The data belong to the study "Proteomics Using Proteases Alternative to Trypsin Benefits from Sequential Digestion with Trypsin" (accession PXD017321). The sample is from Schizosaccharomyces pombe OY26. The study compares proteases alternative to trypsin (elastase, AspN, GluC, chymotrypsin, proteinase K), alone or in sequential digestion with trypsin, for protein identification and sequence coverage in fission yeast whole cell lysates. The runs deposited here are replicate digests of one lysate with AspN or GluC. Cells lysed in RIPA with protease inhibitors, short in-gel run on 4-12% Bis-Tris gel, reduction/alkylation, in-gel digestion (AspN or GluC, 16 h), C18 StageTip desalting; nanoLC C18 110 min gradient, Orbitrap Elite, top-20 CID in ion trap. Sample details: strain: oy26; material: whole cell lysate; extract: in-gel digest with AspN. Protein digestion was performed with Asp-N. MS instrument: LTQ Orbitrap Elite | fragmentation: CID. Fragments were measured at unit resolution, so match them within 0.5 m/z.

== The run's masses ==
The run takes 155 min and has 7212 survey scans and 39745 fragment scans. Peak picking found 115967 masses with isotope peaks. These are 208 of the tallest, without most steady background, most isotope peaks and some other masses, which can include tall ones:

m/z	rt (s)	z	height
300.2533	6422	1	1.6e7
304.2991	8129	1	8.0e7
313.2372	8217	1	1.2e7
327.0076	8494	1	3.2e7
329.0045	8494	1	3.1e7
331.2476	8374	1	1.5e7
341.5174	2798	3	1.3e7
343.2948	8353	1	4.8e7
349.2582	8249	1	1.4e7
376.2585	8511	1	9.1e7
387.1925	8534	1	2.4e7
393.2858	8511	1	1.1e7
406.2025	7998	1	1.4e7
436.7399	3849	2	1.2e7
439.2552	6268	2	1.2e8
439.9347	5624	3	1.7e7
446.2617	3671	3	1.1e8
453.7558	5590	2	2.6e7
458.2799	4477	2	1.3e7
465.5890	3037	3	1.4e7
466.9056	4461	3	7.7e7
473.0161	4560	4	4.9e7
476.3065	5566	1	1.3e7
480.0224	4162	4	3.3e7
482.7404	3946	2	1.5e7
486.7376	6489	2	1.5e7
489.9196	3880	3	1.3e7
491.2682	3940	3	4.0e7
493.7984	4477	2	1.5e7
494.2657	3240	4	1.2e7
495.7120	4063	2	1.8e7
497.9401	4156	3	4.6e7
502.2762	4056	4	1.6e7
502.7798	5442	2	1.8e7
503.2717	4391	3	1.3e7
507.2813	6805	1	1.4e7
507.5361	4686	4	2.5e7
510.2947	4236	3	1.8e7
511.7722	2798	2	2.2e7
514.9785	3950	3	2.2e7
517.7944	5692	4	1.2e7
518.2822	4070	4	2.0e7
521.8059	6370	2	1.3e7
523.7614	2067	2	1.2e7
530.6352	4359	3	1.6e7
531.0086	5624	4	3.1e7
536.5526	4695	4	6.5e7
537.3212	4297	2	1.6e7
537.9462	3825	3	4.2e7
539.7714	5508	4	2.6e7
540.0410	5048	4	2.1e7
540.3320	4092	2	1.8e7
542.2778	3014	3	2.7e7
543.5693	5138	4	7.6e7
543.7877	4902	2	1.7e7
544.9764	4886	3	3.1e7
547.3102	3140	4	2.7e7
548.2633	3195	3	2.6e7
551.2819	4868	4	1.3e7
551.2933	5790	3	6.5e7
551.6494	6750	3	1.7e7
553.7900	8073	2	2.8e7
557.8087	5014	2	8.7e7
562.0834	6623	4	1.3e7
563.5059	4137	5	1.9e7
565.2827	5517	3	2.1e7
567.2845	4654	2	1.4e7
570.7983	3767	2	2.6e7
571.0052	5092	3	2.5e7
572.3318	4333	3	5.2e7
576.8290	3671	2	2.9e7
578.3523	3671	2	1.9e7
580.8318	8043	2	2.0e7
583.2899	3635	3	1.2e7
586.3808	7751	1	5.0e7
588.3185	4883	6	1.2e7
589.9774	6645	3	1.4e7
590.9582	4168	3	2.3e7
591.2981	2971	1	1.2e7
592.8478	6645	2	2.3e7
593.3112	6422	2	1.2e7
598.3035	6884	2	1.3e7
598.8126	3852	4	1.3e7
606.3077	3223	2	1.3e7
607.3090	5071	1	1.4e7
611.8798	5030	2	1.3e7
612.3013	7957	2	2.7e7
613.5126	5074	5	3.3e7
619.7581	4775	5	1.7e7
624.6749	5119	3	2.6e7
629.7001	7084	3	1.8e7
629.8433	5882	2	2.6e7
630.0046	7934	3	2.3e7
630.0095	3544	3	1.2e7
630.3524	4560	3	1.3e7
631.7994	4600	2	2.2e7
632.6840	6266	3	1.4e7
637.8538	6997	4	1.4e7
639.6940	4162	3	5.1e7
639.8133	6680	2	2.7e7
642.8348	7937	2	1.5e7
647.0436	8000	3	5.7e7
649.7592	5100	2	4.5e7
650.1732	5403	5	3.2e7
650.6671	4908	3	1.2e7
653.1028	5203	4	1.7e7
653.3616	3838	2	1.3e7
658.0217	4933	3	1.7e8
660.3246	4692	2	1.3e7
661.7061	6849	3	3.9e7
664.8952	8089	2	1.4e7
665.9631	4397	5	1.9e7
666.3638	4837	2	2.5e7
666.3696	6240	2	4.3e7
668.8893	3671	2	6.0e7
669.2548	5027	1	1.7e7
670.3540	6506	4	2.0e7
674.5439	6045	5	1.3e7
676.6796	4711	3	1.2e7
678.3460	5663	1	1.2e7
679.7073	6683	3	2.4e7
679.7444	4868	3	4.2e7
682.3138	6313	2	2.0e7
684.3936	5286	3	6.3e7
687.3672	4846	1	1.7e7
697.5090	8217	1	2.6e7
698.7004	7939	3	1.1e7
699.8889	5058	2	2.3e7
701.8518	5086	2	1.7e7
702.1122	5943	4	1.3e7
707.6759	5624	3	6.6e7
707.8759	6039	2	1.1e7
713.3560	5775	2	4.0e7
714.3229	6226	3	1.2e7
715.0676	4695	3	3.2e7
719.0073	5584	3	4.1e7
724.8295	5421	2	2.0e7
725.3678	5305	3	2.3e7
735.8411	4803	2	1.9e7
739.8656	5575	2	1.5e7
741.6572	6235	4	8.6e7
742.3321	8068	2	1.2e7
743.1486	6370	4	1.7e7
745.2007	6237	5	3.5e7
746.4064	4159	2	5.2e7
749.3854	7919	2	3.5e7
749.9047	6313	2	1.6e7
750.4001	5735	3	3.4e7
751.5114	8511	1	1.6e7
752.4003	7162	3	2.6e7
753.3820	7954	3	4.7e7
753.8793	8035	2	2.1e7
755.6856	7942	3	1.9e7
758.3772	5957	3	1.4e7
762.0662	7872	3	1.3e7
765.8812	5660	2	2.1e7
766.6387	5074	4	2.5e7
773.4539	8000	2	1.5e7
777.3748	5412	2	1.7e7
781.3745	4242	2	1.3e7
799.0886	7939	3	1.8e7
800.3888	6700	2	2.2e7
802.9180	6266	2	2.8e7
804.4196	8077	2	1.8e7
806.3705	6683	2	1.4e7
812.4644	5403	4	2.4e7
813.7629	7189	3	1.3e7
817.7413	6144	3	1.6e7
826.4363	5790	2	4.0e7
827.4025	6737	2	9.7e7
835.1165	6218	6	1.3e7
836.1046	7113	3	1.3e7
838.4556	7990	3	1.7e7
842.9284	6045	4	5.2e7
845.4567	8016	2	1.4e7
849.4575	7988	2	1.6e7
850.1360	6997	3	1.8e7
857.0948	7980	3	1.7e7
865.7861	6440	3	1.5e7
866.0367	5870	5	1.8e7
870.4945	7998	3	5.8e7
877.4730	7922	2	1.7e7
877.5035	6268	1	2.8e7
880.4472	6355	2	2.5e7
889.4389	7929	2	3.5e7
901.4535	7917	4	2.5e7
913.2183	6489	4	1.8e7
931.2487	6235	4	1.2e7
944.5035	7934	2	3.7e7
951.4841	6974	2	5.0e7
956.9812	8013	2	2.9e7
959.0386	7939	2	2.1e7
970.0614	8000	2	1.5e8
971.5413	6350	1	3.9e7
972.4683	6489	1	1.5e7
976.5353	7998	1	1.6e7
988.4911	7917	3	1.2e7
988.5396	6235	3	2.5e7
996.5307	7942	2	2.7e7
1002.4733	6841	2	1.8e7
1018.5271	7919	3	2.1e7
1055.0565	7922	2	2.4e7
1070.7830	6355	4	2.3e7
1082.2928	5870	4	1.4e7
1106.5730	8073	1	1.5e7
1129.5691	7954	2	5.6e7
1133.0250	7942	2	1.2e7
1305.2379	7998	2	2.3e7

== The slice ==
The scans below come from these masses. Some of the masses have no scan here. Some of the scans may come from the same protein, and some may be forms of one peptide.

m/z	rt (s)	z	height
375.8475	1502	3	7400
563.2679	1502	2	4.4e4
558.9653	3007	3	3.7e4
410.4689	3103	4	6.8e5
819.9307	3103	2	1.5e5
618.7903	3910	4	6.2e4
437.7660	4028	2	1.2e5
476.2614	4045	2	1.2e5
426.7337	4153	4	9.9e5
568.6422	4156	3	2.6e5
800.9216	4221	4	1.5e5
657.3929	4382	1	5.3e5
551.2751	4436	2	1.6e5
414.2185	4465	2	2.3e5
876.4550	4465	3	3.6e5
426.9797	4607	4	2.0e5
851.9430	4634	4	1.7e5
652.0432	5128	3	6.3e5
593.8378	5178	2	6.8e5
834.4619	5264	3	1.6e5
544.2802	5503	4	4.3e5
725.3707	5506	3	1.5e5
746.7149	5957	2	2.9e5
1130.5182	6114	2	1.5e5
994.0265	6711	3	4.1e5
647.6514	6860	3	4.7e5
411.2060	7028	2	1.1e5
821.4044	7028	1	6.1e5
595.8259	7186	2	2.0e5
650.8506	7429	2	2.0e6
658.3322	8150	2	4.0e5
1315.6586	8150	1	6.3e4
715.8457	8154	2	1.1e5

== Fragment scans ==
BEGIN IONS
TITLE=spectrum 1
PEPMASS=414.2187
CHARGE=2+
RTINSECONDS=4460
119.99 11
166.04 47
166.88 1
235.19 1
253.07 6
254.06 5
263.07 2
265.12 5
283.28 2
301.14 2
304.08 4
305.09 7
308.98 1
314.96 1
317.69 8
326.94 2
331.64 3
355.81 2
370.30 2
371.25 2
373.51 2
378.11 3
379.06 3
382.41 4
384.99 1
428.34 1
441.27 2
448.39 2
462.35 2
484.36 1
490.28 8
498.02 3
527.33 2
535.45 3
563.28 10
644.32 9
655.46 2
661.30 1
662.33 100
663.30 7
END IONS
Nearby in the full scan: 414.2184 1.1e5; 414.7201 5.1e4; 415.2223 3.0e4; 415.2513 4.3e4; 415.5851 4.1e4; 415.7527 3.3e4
Peak identities:
662.33: b6
166.04: y1
119.99: F immonium
563.28: b5
644.32: b6-H2O
663.30: b6 iso1
265.12: y2
301.14: b3
527.33: y4
283.28: b3-H2O
First choice: DGKVYVF
Reliability: 99%

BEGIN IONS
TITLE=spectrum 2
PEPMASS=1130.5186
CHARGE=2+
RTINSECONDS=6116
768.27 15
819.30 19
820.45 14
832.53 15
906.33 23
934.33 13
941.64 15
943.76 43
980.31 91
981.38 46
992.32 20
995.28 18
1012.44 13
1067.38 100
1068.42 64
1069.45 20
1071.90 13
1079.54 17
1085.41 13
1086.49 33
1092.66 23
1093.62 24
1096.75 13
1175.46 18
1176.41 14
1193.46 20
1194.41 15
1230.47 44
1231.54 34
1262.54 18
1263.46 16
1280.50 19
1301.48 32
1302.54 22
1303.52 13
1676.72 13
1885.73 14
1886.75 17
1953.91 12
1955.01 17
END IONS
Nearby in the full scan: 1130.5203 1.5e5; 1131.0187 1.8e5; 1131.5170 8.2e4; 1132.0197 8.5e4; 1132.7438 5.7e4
Peak identities:
1067.38: y10
980.31: y9
1068.42: y10 iso1
981.38: y9 iso1
1230.47: y11
943.76: y17++
1231.54: y11 iso1
1301.48: y12
1302.54: y12 iso1
1193.46: b11
1280.50: b12
1262.54: b12-H2O
1175.46: b11-H2O
1955.01: b18 iso1
1886.75: y17 iso1
1263.46: b12-H2O iso1
1194.41: b11 iso1
768.27: y7
1885.73: y17
1176.41: b11-H2O iso1
934.33: y17-H2O++
1012.44: b10-H2O
1953.91: b18
First choice: DSTAPITC(+57.02)LAYSPDGKYLAC(+57.02)G
Reliability: 90%

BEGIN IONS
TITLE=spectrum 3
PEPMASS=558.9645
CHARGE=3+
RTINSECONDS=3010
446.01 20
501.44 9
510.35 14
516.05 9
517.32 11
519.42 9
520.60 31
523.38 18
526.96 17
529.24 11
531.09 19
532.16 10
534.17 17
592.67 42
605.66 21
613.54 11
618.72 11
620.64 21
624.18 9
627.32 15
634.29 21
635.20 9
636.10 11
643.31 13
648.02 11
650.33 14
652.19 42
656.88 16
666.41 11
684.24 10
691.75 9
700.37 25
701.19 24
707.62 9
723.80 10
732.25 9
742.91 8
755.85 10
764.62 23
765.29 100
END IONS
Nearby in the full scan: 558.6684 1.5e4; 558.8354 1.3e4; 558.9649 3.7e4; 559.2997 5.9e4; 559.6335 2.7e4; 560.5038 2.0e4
Peak identities:
765.29: b13++
592.67: b10++
520.60: y13+++
700.37: b12++ or y6-H2O
636.10: b11++
732.25: b6
First choice: DARNFKKPILSEEQ
Reliability: 85%

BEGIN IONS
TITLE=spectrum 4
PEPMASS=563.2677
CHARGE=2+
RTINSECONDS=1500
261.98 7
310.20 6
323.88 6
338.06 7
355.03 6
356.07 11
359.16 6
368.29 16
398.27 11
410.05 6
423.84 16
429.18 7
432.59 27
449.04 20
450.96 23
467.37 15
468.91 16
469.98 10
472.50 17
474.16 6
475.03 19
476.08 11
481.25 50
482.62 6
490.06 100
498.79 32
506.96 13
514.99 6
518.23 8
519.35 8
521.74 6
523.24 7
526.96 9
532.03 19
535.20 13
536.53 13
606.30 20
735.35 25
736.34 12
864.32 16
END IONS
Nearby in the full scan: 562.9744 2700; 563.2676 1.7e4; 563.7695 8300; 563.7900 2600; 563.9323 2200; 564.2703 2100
Peak identities:
490.06: b8++
735.35: b6
606.30: b5
864.32: b7
368.29: b6++
535.20: b4
506.96: y8++
736.34: b6 iso1
398.27: b3
518.23: b4-NH3
261.98: y2
First choice: (+42.01)-AKRHAEENE
Reliability: 99%

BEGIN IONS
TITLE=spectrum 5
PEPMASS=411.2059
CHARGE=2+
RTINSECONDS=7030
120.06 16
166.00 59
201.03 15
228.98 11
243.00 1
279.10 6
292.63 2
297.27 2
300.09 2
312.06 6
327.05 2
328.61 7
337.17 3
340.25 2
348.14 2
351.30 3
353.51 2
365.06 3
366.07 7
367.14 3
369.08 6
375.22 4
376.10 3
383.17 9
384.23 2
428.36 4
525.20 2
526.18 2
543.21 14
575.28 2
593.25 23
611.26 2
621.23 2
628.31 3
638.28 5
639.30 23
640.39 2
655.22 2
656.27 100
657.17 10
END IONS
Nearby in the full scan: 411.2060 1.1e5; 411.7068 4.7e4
Peak identities:
656.27: b6
166.00: y1
639.30: b6-NH3
593.25: y5
120.06: F immonium
201.03: a2
543.21: b5
228.98: b2
657.17: b6 iso1
279.10: y2
638.28: b6-H2O
628.31: a6
640.39: b6-NH3 iso1
First choice: DIANELF
Reliability: 95%

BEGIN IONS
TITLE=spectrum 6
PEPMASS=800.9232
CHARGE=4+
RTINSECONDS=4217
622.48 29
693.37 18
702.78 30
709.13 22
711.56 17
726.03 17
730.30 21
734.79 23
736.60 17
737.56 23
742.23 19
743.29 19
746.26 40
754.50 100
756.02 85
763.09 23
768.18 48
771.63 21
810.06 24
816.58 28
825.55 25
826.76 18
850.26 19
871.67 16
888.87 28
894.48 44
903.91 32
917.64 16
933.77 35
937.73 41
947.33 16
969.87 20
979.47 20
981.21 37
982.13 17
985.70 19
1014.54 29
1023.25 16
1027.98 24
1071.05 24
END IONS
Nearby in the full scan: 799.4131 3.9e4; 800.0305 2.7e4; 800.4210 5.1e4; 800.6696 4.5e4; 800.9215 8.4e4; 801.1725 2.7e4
Peak identities: none
First choice: not identified

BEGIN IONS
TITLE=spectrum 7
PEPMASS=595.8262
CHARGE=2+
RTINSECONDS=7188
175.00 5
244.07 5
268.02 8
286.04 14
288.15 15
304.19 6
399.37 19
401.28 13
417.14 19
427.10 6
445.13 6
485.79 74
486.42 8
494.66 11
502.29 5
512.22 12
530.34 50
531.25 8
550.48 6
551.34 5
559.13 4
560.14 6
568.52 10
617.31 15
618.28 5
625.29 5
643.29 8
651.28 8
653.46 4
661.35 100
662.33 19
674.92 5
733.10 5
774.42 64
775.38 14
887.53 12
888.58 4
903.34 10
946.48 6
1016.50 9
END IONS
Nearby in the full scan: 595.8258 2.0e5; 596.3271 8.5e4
Peak identities:
661.35: b7
530.34: y5
662.33: b7 iso1
288.15: y3 or b3-H2O
401.28: y4
512.22: y5-H2O
903.34: b9
1016.50: b10
625.29: y6-H2O
175.00: y2
First choice: ASFGNAIELIVG
Reliability: 60%
Alternative assignments: DVSM(+15.99)VLELLR, 30%

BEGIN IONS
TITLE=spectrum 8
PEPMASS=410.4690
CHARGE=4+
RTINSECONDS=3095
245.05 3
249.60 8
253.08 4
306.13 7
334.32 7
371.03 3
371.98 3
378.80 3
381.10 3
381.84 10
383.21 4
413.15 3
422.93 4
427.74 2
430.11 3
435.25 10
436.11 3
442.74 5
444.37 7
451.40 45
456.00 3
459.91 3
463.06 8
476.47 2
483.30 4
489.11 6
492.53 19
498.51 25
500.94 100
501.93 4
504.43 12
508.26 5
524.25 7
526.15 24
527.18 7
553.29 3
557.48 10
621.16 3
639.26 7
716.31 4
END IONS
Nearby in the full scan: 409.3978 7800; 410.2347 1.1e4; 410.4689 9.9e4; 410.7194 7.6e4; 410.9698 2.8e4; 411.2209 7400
Peak identities:
500.94: y8++
451.40: y7++
498.51: b12+++
526.15: b4
557.48: y9++
463.06: y11+++
527.18: b4 iso1
639.26: b5
253.08: b2
716.31: y5
553.29: y4
413.15: b3
First choice: DHC(+57.02)IIVGKYLRHQ
Reliability: 99%

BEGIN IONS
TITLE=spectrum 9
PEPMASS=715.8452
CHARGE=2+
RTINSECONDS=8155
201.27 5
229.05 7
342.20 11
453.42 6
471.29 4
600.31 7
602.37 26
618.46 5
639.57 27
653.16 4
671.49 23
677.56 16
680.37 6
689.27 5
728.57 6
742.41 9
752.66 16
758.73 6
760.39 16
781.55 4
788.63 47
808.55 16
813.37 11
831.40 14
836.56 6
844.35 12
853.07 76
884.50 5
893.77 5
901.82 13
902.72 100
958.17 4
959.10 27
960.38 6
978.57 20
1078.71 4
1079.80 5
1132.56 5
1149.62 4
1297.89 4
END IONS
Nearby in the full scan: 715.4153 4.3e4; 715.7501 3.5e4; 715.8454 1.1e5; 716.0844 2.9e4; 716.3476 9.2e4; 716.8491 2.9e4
Peak identities:
671.49: y6 or b6-H2O
978.57: b9
760.39: b7
831.40: b8
813.37: y8
342.20: b3
742.41: y7 or b7-H2O
229.05: b2
689.27: b6
1132.56: b11-H2O
618.46: b5
201.27: a2
653.16: y6-H2O
471.29: b4
First choice: DLIEFAAAFTAFD
Reliability: 99%

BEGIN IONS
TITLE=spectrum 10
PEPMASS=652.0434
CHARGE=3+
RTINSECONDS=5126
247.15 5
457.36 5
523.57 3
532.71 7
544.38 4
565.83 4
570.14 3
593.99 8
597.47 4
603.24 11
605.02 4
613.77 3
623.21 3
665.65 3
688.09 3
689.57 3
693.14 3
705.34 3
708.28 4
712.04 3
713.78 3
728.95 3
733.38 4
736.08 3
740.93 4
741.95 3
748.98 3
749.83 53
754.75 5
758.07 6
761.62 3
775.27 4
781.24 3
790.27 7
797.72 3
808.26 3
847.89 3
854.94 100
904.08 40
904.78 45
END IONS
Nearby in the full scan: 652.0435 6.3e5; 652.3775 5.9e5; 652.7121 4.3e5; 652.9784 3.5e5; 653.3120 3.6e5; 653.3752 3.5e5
Peak identities:
854.94: b15++
749.83: y13++ or b13++
904.08: b16++
603.24: b16+++
457.36: y4
247.15: y2
693.14: b12++
First choice: DLLNMAKKRTNVIPIVE
Reliability: 90%

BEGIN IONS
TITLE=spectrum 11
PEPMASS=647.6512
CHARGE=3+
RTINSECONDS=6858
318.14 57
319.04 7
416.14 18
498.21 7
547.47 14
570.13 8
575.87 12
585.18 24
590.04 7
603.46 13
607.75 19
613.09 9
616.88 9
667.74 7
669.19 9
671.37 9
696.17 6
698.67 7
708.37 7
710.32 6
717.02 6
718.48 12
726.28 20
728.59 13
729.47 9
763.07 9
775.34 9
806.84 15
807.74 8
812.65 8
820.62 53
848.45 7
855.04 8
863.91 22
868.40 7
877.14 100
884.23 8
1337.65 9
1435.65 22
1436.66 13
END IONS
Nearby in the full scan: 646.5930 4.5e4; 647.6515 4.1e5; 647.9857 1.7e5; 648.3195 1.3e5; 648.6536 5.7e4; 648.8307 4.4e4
Peak identities: none
First choice: no confident match

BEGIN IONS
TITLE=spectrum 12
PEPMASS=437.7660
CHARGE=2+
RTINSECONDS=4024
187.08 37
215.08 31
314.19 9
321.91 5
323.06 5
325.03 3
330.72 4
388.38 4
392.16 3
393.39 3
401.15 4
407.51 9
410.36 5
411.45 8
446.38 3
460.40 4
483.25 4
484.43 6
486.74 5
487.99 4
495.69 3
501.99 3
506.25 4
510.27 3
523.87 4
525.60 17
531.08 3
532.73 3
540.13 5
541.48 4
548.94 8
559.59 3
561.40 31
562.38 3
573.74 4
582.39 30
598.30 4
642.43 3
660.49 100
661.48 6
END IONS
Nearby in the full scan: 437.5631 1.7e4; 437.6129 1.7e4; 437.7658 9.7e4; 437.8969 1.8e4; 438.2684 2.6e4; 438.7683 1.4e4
Peak identities:
660.49: y6
187.08: a2
561.40: y5
215.08: b2
314.19: b3
661.48: y6 iso1
460.40: y4
562.38: y5 iso1
510.27: b5-H2O
642.43: y6-H2O
First choice: DVVTIVTK
Reliability: 90%

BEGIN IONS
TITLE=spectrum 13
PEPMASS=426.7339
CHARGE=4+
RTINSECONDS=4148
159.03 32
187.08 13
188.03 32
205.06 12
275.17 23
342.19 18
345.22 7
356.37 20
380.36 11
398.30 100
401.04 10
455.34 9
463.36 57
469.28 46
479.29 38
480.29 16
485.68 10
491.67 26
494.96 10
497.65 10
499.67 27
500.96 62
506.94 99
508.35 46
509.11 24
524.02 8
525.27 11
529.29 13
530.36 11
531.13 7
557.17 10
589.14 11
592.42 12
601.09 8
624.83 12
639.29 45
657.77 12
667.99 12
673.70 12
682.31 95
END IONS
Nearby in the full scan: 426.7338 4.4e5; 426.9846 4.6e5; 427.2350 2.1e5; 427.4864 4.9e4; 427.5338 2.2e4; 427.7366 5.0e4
Peak identities:
506.94: y12+++
682.31: b12++
500.96: b13+++
508.35: b9++
469.28: y11+++
639.29: y10++
479.29: y3
159.03: W immonium
342.19: y2
480.29: y3 iso1
187.08: b2
205.06: y1
592.42: y4
345.22: y5++
First choice: DALKFRLNGPIHHW
Reliability: 99%

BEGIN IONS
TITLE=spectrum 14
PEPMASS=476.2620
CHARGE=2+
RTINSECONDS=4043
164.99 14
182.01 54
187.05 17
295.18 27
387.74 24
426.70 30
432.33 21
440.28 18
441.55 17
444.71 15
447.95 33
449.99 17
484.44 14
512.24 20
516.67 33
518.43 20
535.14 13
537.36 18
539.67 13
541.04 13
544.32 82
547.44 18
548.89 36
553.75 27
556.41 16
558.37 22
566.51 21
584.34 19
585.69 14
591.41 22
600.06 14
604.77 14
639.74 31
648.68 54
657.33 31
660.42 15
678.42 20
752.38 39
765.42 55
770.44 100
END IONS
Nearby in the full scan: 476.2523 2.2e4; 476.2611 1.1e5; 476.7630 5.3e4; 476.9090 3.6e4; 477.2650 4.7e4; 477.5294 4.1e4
Peak identities:
770.44: b8
765.42: y7
182.01: y1
657.33: b7
295.18: y2
558.37: b6
678.42: y6
187.05: b2
First choice: DASGKVVLY
Reliability: 99%

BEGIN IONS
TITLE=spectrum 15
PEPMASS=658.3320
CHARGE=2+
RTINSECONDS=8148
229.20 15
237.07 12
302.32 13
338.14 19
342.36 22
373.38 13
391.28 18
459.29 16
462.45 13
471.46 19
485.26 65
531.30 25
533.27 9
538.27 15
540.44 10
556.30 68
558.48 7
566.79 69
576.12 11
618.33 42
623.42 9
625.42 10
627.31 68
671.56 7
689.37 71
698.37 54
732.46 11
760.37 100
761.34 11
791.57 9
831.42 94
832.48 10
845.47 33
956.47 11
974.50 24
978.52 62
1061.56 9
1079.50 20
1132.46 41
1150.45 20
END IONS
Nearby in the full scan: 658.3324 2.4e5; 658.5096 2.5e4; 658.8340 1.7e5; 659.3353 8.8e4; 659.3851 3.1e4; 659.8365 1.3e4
Against scan 9, this peptide measures about 115.03 Da lighter. Shared peaks include that scan's b2, b3, b4, b5, b6, b7, b8 and b9. Shifted by that mass: that scan's y8 to 698.37 (y7 here).
Peak identities:
760.37: b7
831.42: b8
689.37: b6
556.30: y5
627.31: y6
485.26: y4
978.52: b9
698.37: y7
618.33: b5
845.47: y8
974.50: y9
342.36: b3
1079.50: b10
338.14: y3
471.46: b4
538.27: y5-H2O
229.20: b2
237.07: y2
956.47: y9-H2O
761.34: b7 iso1
732.46: a7
832.48: b8 iso1
1061.56: b10-H2O
671.56: b6-H2O
First choice: DLIEFAAAFTAF
Reliability: 99%

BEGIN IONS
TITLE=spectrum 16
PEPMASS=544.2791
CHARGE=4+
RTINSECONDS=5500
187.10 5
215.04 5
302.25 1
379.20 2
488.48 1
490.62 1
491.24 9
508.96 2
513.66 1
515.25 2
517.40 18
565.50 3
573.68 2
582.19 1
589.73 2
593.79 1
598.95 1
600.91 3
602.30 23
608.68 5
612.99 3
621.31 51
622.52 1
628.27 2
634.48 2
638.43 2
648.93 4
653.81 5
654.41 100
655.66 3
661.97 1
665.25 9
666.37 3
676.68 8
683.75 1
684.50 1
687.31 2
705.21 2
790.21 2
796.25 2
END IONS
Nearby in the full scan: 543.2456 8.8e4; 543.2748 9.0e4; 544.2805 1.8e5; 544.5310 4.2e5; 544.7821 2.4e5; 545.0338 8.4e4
Peak identities:
654.41: b7 or y18+++
621.31: y17+++
602.30: y16+++
665.25: b13++
187.10: a2
687.31: y19+++
573.68: y10++
515.25: b10++
First choice: DVVGPEGLVYAVEFSHRSGR
Reliability: 90%

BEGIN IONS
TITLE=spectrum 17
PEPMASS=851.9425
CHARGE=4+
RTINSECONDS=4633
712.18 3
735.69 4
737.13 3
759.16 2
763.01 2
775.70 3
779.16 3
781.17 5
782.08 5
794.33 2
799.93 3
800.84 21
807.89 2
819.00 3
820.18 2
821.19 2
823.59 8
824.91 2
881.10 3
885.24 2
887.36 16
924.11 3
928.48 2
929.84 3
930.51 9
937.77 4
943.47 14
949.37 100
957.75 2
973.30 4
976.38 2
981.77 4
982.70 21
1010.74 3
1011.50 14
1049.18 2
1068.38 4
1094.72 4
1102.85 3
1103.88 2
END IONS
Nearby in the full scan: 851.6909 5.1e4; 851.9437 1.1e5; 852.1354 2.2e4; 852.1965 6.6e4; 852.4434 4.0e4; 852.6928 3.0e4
Peak identities: none
First choice: DSGNSVGEIFGHSSVVNAVSLRKSRPFRAATAS via the M+1 peak
Reliability: 90%

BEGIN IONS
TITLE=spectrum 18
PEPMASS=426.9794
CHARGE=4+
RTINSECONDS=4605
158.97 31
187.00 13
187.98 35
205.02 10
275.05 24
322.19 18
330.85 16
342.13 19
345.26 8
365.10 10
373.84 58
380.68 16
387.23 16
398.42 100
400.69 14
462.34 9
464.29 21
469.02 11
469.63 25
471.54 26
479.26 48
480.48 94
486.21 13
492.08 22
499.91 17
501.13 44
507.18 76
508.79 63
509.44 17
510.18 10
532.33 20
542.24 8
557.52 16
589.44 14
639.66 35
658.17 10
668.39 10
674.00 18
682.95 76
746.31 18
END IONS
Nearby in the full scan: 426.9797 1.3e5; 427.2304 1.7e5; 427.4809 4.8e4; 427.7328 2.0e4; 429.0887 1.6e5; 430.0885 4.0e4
Relative to scan 13, this peptide measures about 0.98 Da heavier. Recurring here: that scan's b9++, b13+++, y1, y2, y3, y5++, y10++ and y12+++.
Peak identities:
480.48: b8++
507.18: y12+++
508.79: b9++
373.84: y6++
479.26: y3
501.13: b13+++
639.66: y10++
158.97: W immonium
342.13: y2
746.31: y6
499.91: b9-H2O++
557.52: b10++
187.00: b2
205.02: y1
345.26: y5++
First choice: DALKFRLN(+0.98)GPIHHW
Reliability: 95%

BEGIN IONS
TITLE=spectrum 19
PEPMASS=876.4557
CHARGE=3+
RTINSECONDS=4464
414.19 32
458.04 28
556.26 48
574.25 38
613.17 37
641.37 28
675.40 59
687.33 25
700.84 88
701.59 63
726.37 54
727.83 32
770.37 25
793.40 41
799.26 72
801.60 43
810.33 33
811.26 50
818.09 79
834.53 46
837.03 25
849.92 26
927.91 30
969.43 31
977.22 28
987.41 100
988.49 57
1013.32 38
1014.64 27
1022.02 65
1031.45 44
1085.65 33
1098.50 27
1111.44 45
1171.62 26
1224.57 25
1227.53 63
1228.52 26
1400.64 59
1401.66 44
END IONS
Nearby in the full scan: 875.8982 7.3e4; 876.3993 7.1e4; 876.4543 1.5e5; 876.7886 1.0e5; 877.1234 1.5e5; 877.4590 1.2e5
Peak identities:
987.41: y9
700.84: y13++
818.09: b22+++
799.26: y15++
1022.02: y19++
1227.53: b11
675.40: y6
1400.64: y13
988.49: y9 iso1
834.53: y16++
1111.44: b10-NH3
1031.45: b9
1401.66: y13 iso1
1085.65: y20++
927.91: y17++
458.04: b4
977.22: b18++
1098.50: y10-NH3
1228.52: b11 iso1
837.03: b23+++
First choice: (+42.01)-SSQLKSTWAPVPSTKPSQPC(+57.02)KIGT
Reliability: 90%

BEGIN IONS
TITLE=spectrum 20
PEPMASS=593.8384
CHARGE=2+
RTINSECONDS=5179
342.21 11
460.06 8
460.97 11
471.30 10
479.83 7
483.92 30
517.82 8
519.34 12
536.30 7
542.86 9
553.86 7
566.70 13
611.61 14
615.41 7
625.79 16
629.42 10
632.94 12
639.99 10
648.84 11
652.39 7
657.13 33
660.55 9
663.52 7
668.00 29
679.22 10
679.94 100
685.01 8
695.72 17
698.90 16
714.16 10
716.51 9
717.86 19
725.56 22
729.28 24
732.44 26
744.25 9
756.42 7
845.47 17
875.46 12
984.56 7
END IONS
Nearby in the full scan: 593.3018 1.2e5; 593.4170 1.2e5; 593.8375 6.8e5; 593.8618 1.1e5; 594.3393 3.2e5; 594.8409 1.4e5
Peak identities:
732.44: y7
845.47: y8
342.21: b3
479.83: y9++
984.56: b9
536.30: y10++
First choice: DLLIENKASAL
Reliability: 85%

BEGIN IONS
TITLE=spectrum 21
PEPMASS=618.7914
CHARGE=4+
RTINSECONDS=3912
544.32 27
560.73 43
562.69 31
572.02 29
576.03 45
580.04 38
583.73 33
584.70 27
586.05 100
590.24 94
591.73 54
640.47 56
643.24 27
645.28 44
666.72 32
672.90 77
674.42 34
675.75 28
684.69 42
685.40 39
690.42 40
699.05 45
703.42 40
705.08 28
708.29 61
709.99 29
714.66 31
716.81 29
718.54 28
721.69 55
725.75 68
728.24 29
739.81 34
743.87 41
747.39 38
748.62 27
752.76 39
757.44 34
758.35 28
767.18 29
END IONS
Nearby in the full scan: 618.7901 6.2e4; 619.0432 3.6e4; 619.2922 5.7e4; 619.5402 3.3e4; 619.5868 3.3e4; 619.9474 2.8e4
Peak identities:
645.28: y6
718.54: y13++
544.32: y5
First choice: DGGAYKKMWFQQAMGKTSAETH
Reliability: 90%

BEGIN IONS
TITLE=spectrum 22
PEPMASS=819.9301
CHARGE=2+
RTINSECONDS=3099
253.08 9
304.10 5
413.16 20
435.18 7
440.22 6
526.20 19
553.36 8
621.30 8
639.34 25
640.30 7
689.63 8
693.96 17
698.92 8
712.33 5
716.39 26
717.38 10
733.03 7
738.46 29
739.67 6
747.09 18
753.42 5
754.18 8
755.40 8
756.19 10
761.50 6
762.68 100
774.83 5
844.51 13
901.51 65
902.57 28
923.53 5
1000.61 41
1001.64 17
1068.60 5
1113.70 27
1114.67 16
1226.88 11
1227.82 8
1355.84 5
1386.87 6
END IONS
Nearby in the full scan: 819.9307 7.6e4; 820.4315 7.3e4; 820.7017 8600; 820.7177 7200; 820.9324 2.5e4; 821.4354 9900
Same neutral mass as scan 8, at another charge and at about the same time. The peaks in common include that scan's b2, b3, b4, b5, y4 and y5.
Peak identities:
762.68: y12++
901.51: y7
1000.61: y8
738.46: b6
902.57: y7 iso1
1113.70: y9
716.39: y5
639.34: b5
413.16: b3
526.20: b4
747.09: b12++
1001.64: y8 iso1
693.96: y11++
1114.67: y9 iso1
844.51: y6
1226.88: y10
717.38: y5 iso1
253.08: b2
553.36: y4
621.30: b5-H2O
1227.82: y10 iso1
640.30: b5 iso1
1386.87: y11
440.22: y3
923.53: b8
1355.84: b11
1068.60: b9-H2O
First choice: DHC(+57.02)IIVGKYLRHQ
Reliability: 99%

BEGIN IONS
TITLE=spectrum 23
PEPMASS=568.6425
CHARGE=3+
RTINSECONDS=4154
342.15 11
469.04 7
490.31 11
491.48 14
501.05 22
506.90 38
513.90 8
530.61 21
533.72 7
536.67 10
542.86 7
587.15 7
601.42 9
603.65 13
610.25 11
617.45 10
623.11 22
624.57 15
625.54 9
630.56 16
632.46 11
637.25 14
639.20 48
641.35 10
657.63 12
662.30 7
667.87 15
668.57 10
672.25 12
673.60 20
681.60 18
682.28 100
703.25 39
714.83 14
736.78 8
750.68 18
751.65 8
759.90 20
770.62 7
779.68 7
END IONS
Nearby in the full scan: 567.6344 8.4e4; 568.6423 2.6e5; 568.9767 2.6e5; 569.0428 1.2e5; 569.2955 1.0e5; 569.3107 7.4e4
Same neutral mass as scan 13, at another charge and at about the same time. Shared peaks include scan 13's b12++, y2, y10++, y11+++ and y12+++.
Peak identities:
682.28: b12++
639.20: y10++
703.25: y11++
506.90: y12+++
759.90: y12++
750.68: b13++
342.15: y2
469.04: y11+++
First choice: DALKFRLNGPIHHW
Reliability: 90%

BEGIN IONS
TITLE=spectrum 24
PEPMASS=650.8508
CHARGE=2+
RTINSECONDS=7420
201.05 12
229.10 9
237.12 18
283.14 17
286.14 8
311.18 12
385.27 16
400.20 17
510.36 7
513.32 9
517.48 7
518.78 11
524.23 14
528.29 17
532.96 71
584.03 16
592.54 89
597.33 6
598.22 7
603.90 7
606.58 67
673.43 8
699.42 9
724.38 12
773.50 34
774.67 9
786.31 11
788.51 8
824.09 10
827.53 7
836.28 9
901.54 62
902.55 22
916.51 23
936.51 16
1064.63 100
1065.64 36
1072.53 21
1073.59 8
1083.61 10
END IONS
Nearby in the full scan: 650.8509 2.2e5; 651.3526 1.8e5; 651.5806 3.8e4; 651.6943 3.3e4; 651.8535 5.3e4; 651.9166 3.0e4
Peak identities:
1064.63: b9
532.96: b9++
606.58: b10++
901.54: b8
1065.64: b9 iso1
773.50: b7
916.51: y7
902.55: b8 iso1
1072.53: y9
237.12: y2
400.20: y3
528.29: y4
385.27: b4
201.05: a2
774.67: b7 iso1
229.10: b2
513.32: b5
788.51: y6
1073.59: y9 iso1
286.14: b3
510.36: y4-H2O
597.33: b10-H2O++
First choice: DIGVKFLQYFA
Reliability: 99%

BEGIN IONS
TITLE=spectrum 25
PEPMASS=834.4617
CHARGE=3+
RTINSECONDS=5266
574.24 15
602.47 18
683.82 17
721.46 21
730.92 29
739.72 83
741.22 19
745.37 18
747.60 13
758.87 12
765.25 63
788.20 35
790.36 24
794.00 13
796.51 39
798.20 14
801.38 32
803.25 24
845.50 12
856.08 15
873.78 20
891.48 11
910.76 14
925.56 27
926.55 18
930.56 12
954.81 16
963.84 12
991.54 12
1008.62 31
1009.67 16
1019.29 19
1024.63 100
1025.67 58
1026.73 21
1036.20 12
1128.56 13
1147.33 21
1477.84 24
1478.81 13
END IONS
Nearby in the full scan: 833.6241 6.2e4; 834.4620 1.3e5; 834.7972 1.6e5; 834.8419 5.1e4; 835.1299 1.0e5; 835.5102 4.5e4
Peak identities:
1024.63: b9
739.72: y13++
1025.67: b9 iso1
796.51: y21+++
1008.62: y8
925.56: b8
1477.84: y13
926.55: b8 iso1
602.47: y5
1009.67: y8 iso1
1478.81: y13 iso1
747.60: b14++
991.54: y8-NH3
758.87: y20+++
845.50: y7
First choice: DLLVTRNLVPGESVYNEKRISV
Reliability: 60%

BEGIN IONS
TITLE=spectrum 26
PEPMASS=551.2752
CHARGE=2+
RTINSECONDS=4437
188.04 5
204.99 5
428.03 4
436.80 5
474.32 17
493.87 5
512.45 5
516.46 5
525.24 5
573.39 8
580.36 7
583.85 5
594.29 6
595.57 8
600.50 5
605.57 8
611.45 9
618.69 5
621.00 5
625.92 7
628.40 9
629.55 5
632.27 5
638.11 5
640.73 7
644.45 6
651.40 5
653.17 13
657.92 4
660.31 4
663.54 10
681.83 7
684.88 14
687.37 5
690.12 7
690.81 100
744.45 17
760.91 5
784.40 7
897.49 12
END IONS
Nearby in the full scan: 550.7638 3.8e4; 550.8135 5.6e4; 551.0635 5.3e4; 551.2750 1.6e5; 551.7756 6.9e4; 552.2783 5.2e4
Peak identities:
744.45: y6
474.32: y3
897.49: b8
628.40: b6
573.39: y4
784.40: b7
436.80: y7++
687.37: y5
204.99: y1
493.87: y8++
First choice: DNQGNVRIW
Reliability: 99%

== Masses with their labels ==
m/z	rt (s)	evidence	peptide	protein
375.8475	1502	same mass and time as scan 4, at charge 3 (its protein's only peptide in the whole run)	(+42.01)-AKRHAEENE	bcp1 (rests on one peptide)
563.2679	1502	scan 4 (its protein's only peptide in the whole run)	(+42.01)-AKRHAEENE	bcp1 (rests on one peptide)
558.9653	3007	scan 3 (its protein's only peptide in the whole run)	DARNFKKPILSEEQ	SPAC1A6.02 (rests on one peptide)
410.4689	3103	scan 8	DHC(+57.02)IIVGKYLRHQ	fib1
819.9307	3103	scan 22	DHC(+57.02)IIVGKYLRHQ	fib1
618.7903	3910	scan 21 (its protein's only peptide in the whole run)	DGGAYKKMWFQQAMGKTSAETH	hmt1 (rests on one peptide)
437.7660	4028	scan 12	DVVTIVTK	gtp1
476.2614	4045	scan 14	DASGKVVLY	SPAC9G1.05
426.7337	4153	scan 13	DALKFRLNGPIHHW	SPAPB24D3.07c
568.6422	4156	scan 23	DALKFRLNGPIHHW	SPAPB24D3.07c
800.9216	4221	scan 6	unknown	-
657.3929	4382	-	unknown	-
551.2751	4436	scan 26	DNQGNVRIW	SPAC9G1.05
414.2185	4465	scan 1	DGKVYVF	SPAC9G1.05
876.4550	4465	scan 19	(+42.01)-SSQLKSTWAPVPSTKPSQPC(+57.02)KIGT	SPAC9G1.05
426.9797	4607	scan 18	DALKFRLN(+0.98)GPIHHW	SPAPB24D3.07c
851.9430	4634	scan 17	DSGNSVGEIFGHSSVVNAVSLRKSRPFRAATAS via the M+1 peak	SPAC9G1.05
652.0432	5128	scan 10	DLLNMAKKRTNVIPIVE	fib1
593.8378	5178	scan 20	DLLIENKASAL	-
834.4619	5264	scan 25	DLLVTRNLVPGESVYNEKRISV (uncertain)	fib1, if the peptide is right
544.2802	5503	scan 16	DVVGPEGLVYAVEFSHRSGR	fib1
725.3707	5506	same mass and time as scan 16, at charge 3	DVVGPEGLVYAVEFSHRSGR	fib1
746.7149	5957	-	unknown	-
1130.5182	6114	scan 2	DSTAPITC(+57.02)LAYSPDGKYLAC(+57.02)G	SPAC9G1.05
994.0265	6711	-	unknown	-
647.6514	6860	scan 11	unknown	-
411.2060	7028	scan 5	DIANELF	SPAPB24D3.07c
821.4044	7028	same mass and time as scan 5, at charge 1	DIANELF	SPAPB24D3.07c
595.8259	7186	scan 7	ASFGNAIELIVG (uncertain)	-
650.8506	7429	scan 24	DIGVKFLQYFA	SPAPB24D3.07c
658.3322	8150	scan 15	DLIEFAAAFTAF	SPAPB24D3.07c
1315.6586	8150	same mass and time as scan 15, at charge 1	DLIEFAAAFTAF	SPAPB24D3.07c
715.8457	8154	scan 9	DLIEFAAAFTAFD	SPAPB24D3.07c

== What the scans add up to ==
- Scans 1, 2, 14, 17, 19 and 26: 6 peptides of Uncharacterized WD repeat-containing protein C9G1.05 (SPAC9G1.05, O14301). These scans cover residues 2-25, 77-85, 134-166, 210-216 and 477-506 of its 595 residues.
- Scans 5, 9, 13, 15, 18, 23 and 24: 5 peptides of Uncharacterized protein PB24D3.07c (SPAPB24D3.07c, Q9C0Y7). These scans cover residues 71-91, 125-137 and 290-300 of its 300 residues.
- Scans 8, 10, 16 and 22: 3 peptides of rRNA 2'-O-methyltransferase fibrillarin (fib1, P35551). These scans cover residues 167-203 and 293-305 of its 305 residues. Scan 25 may belong here too.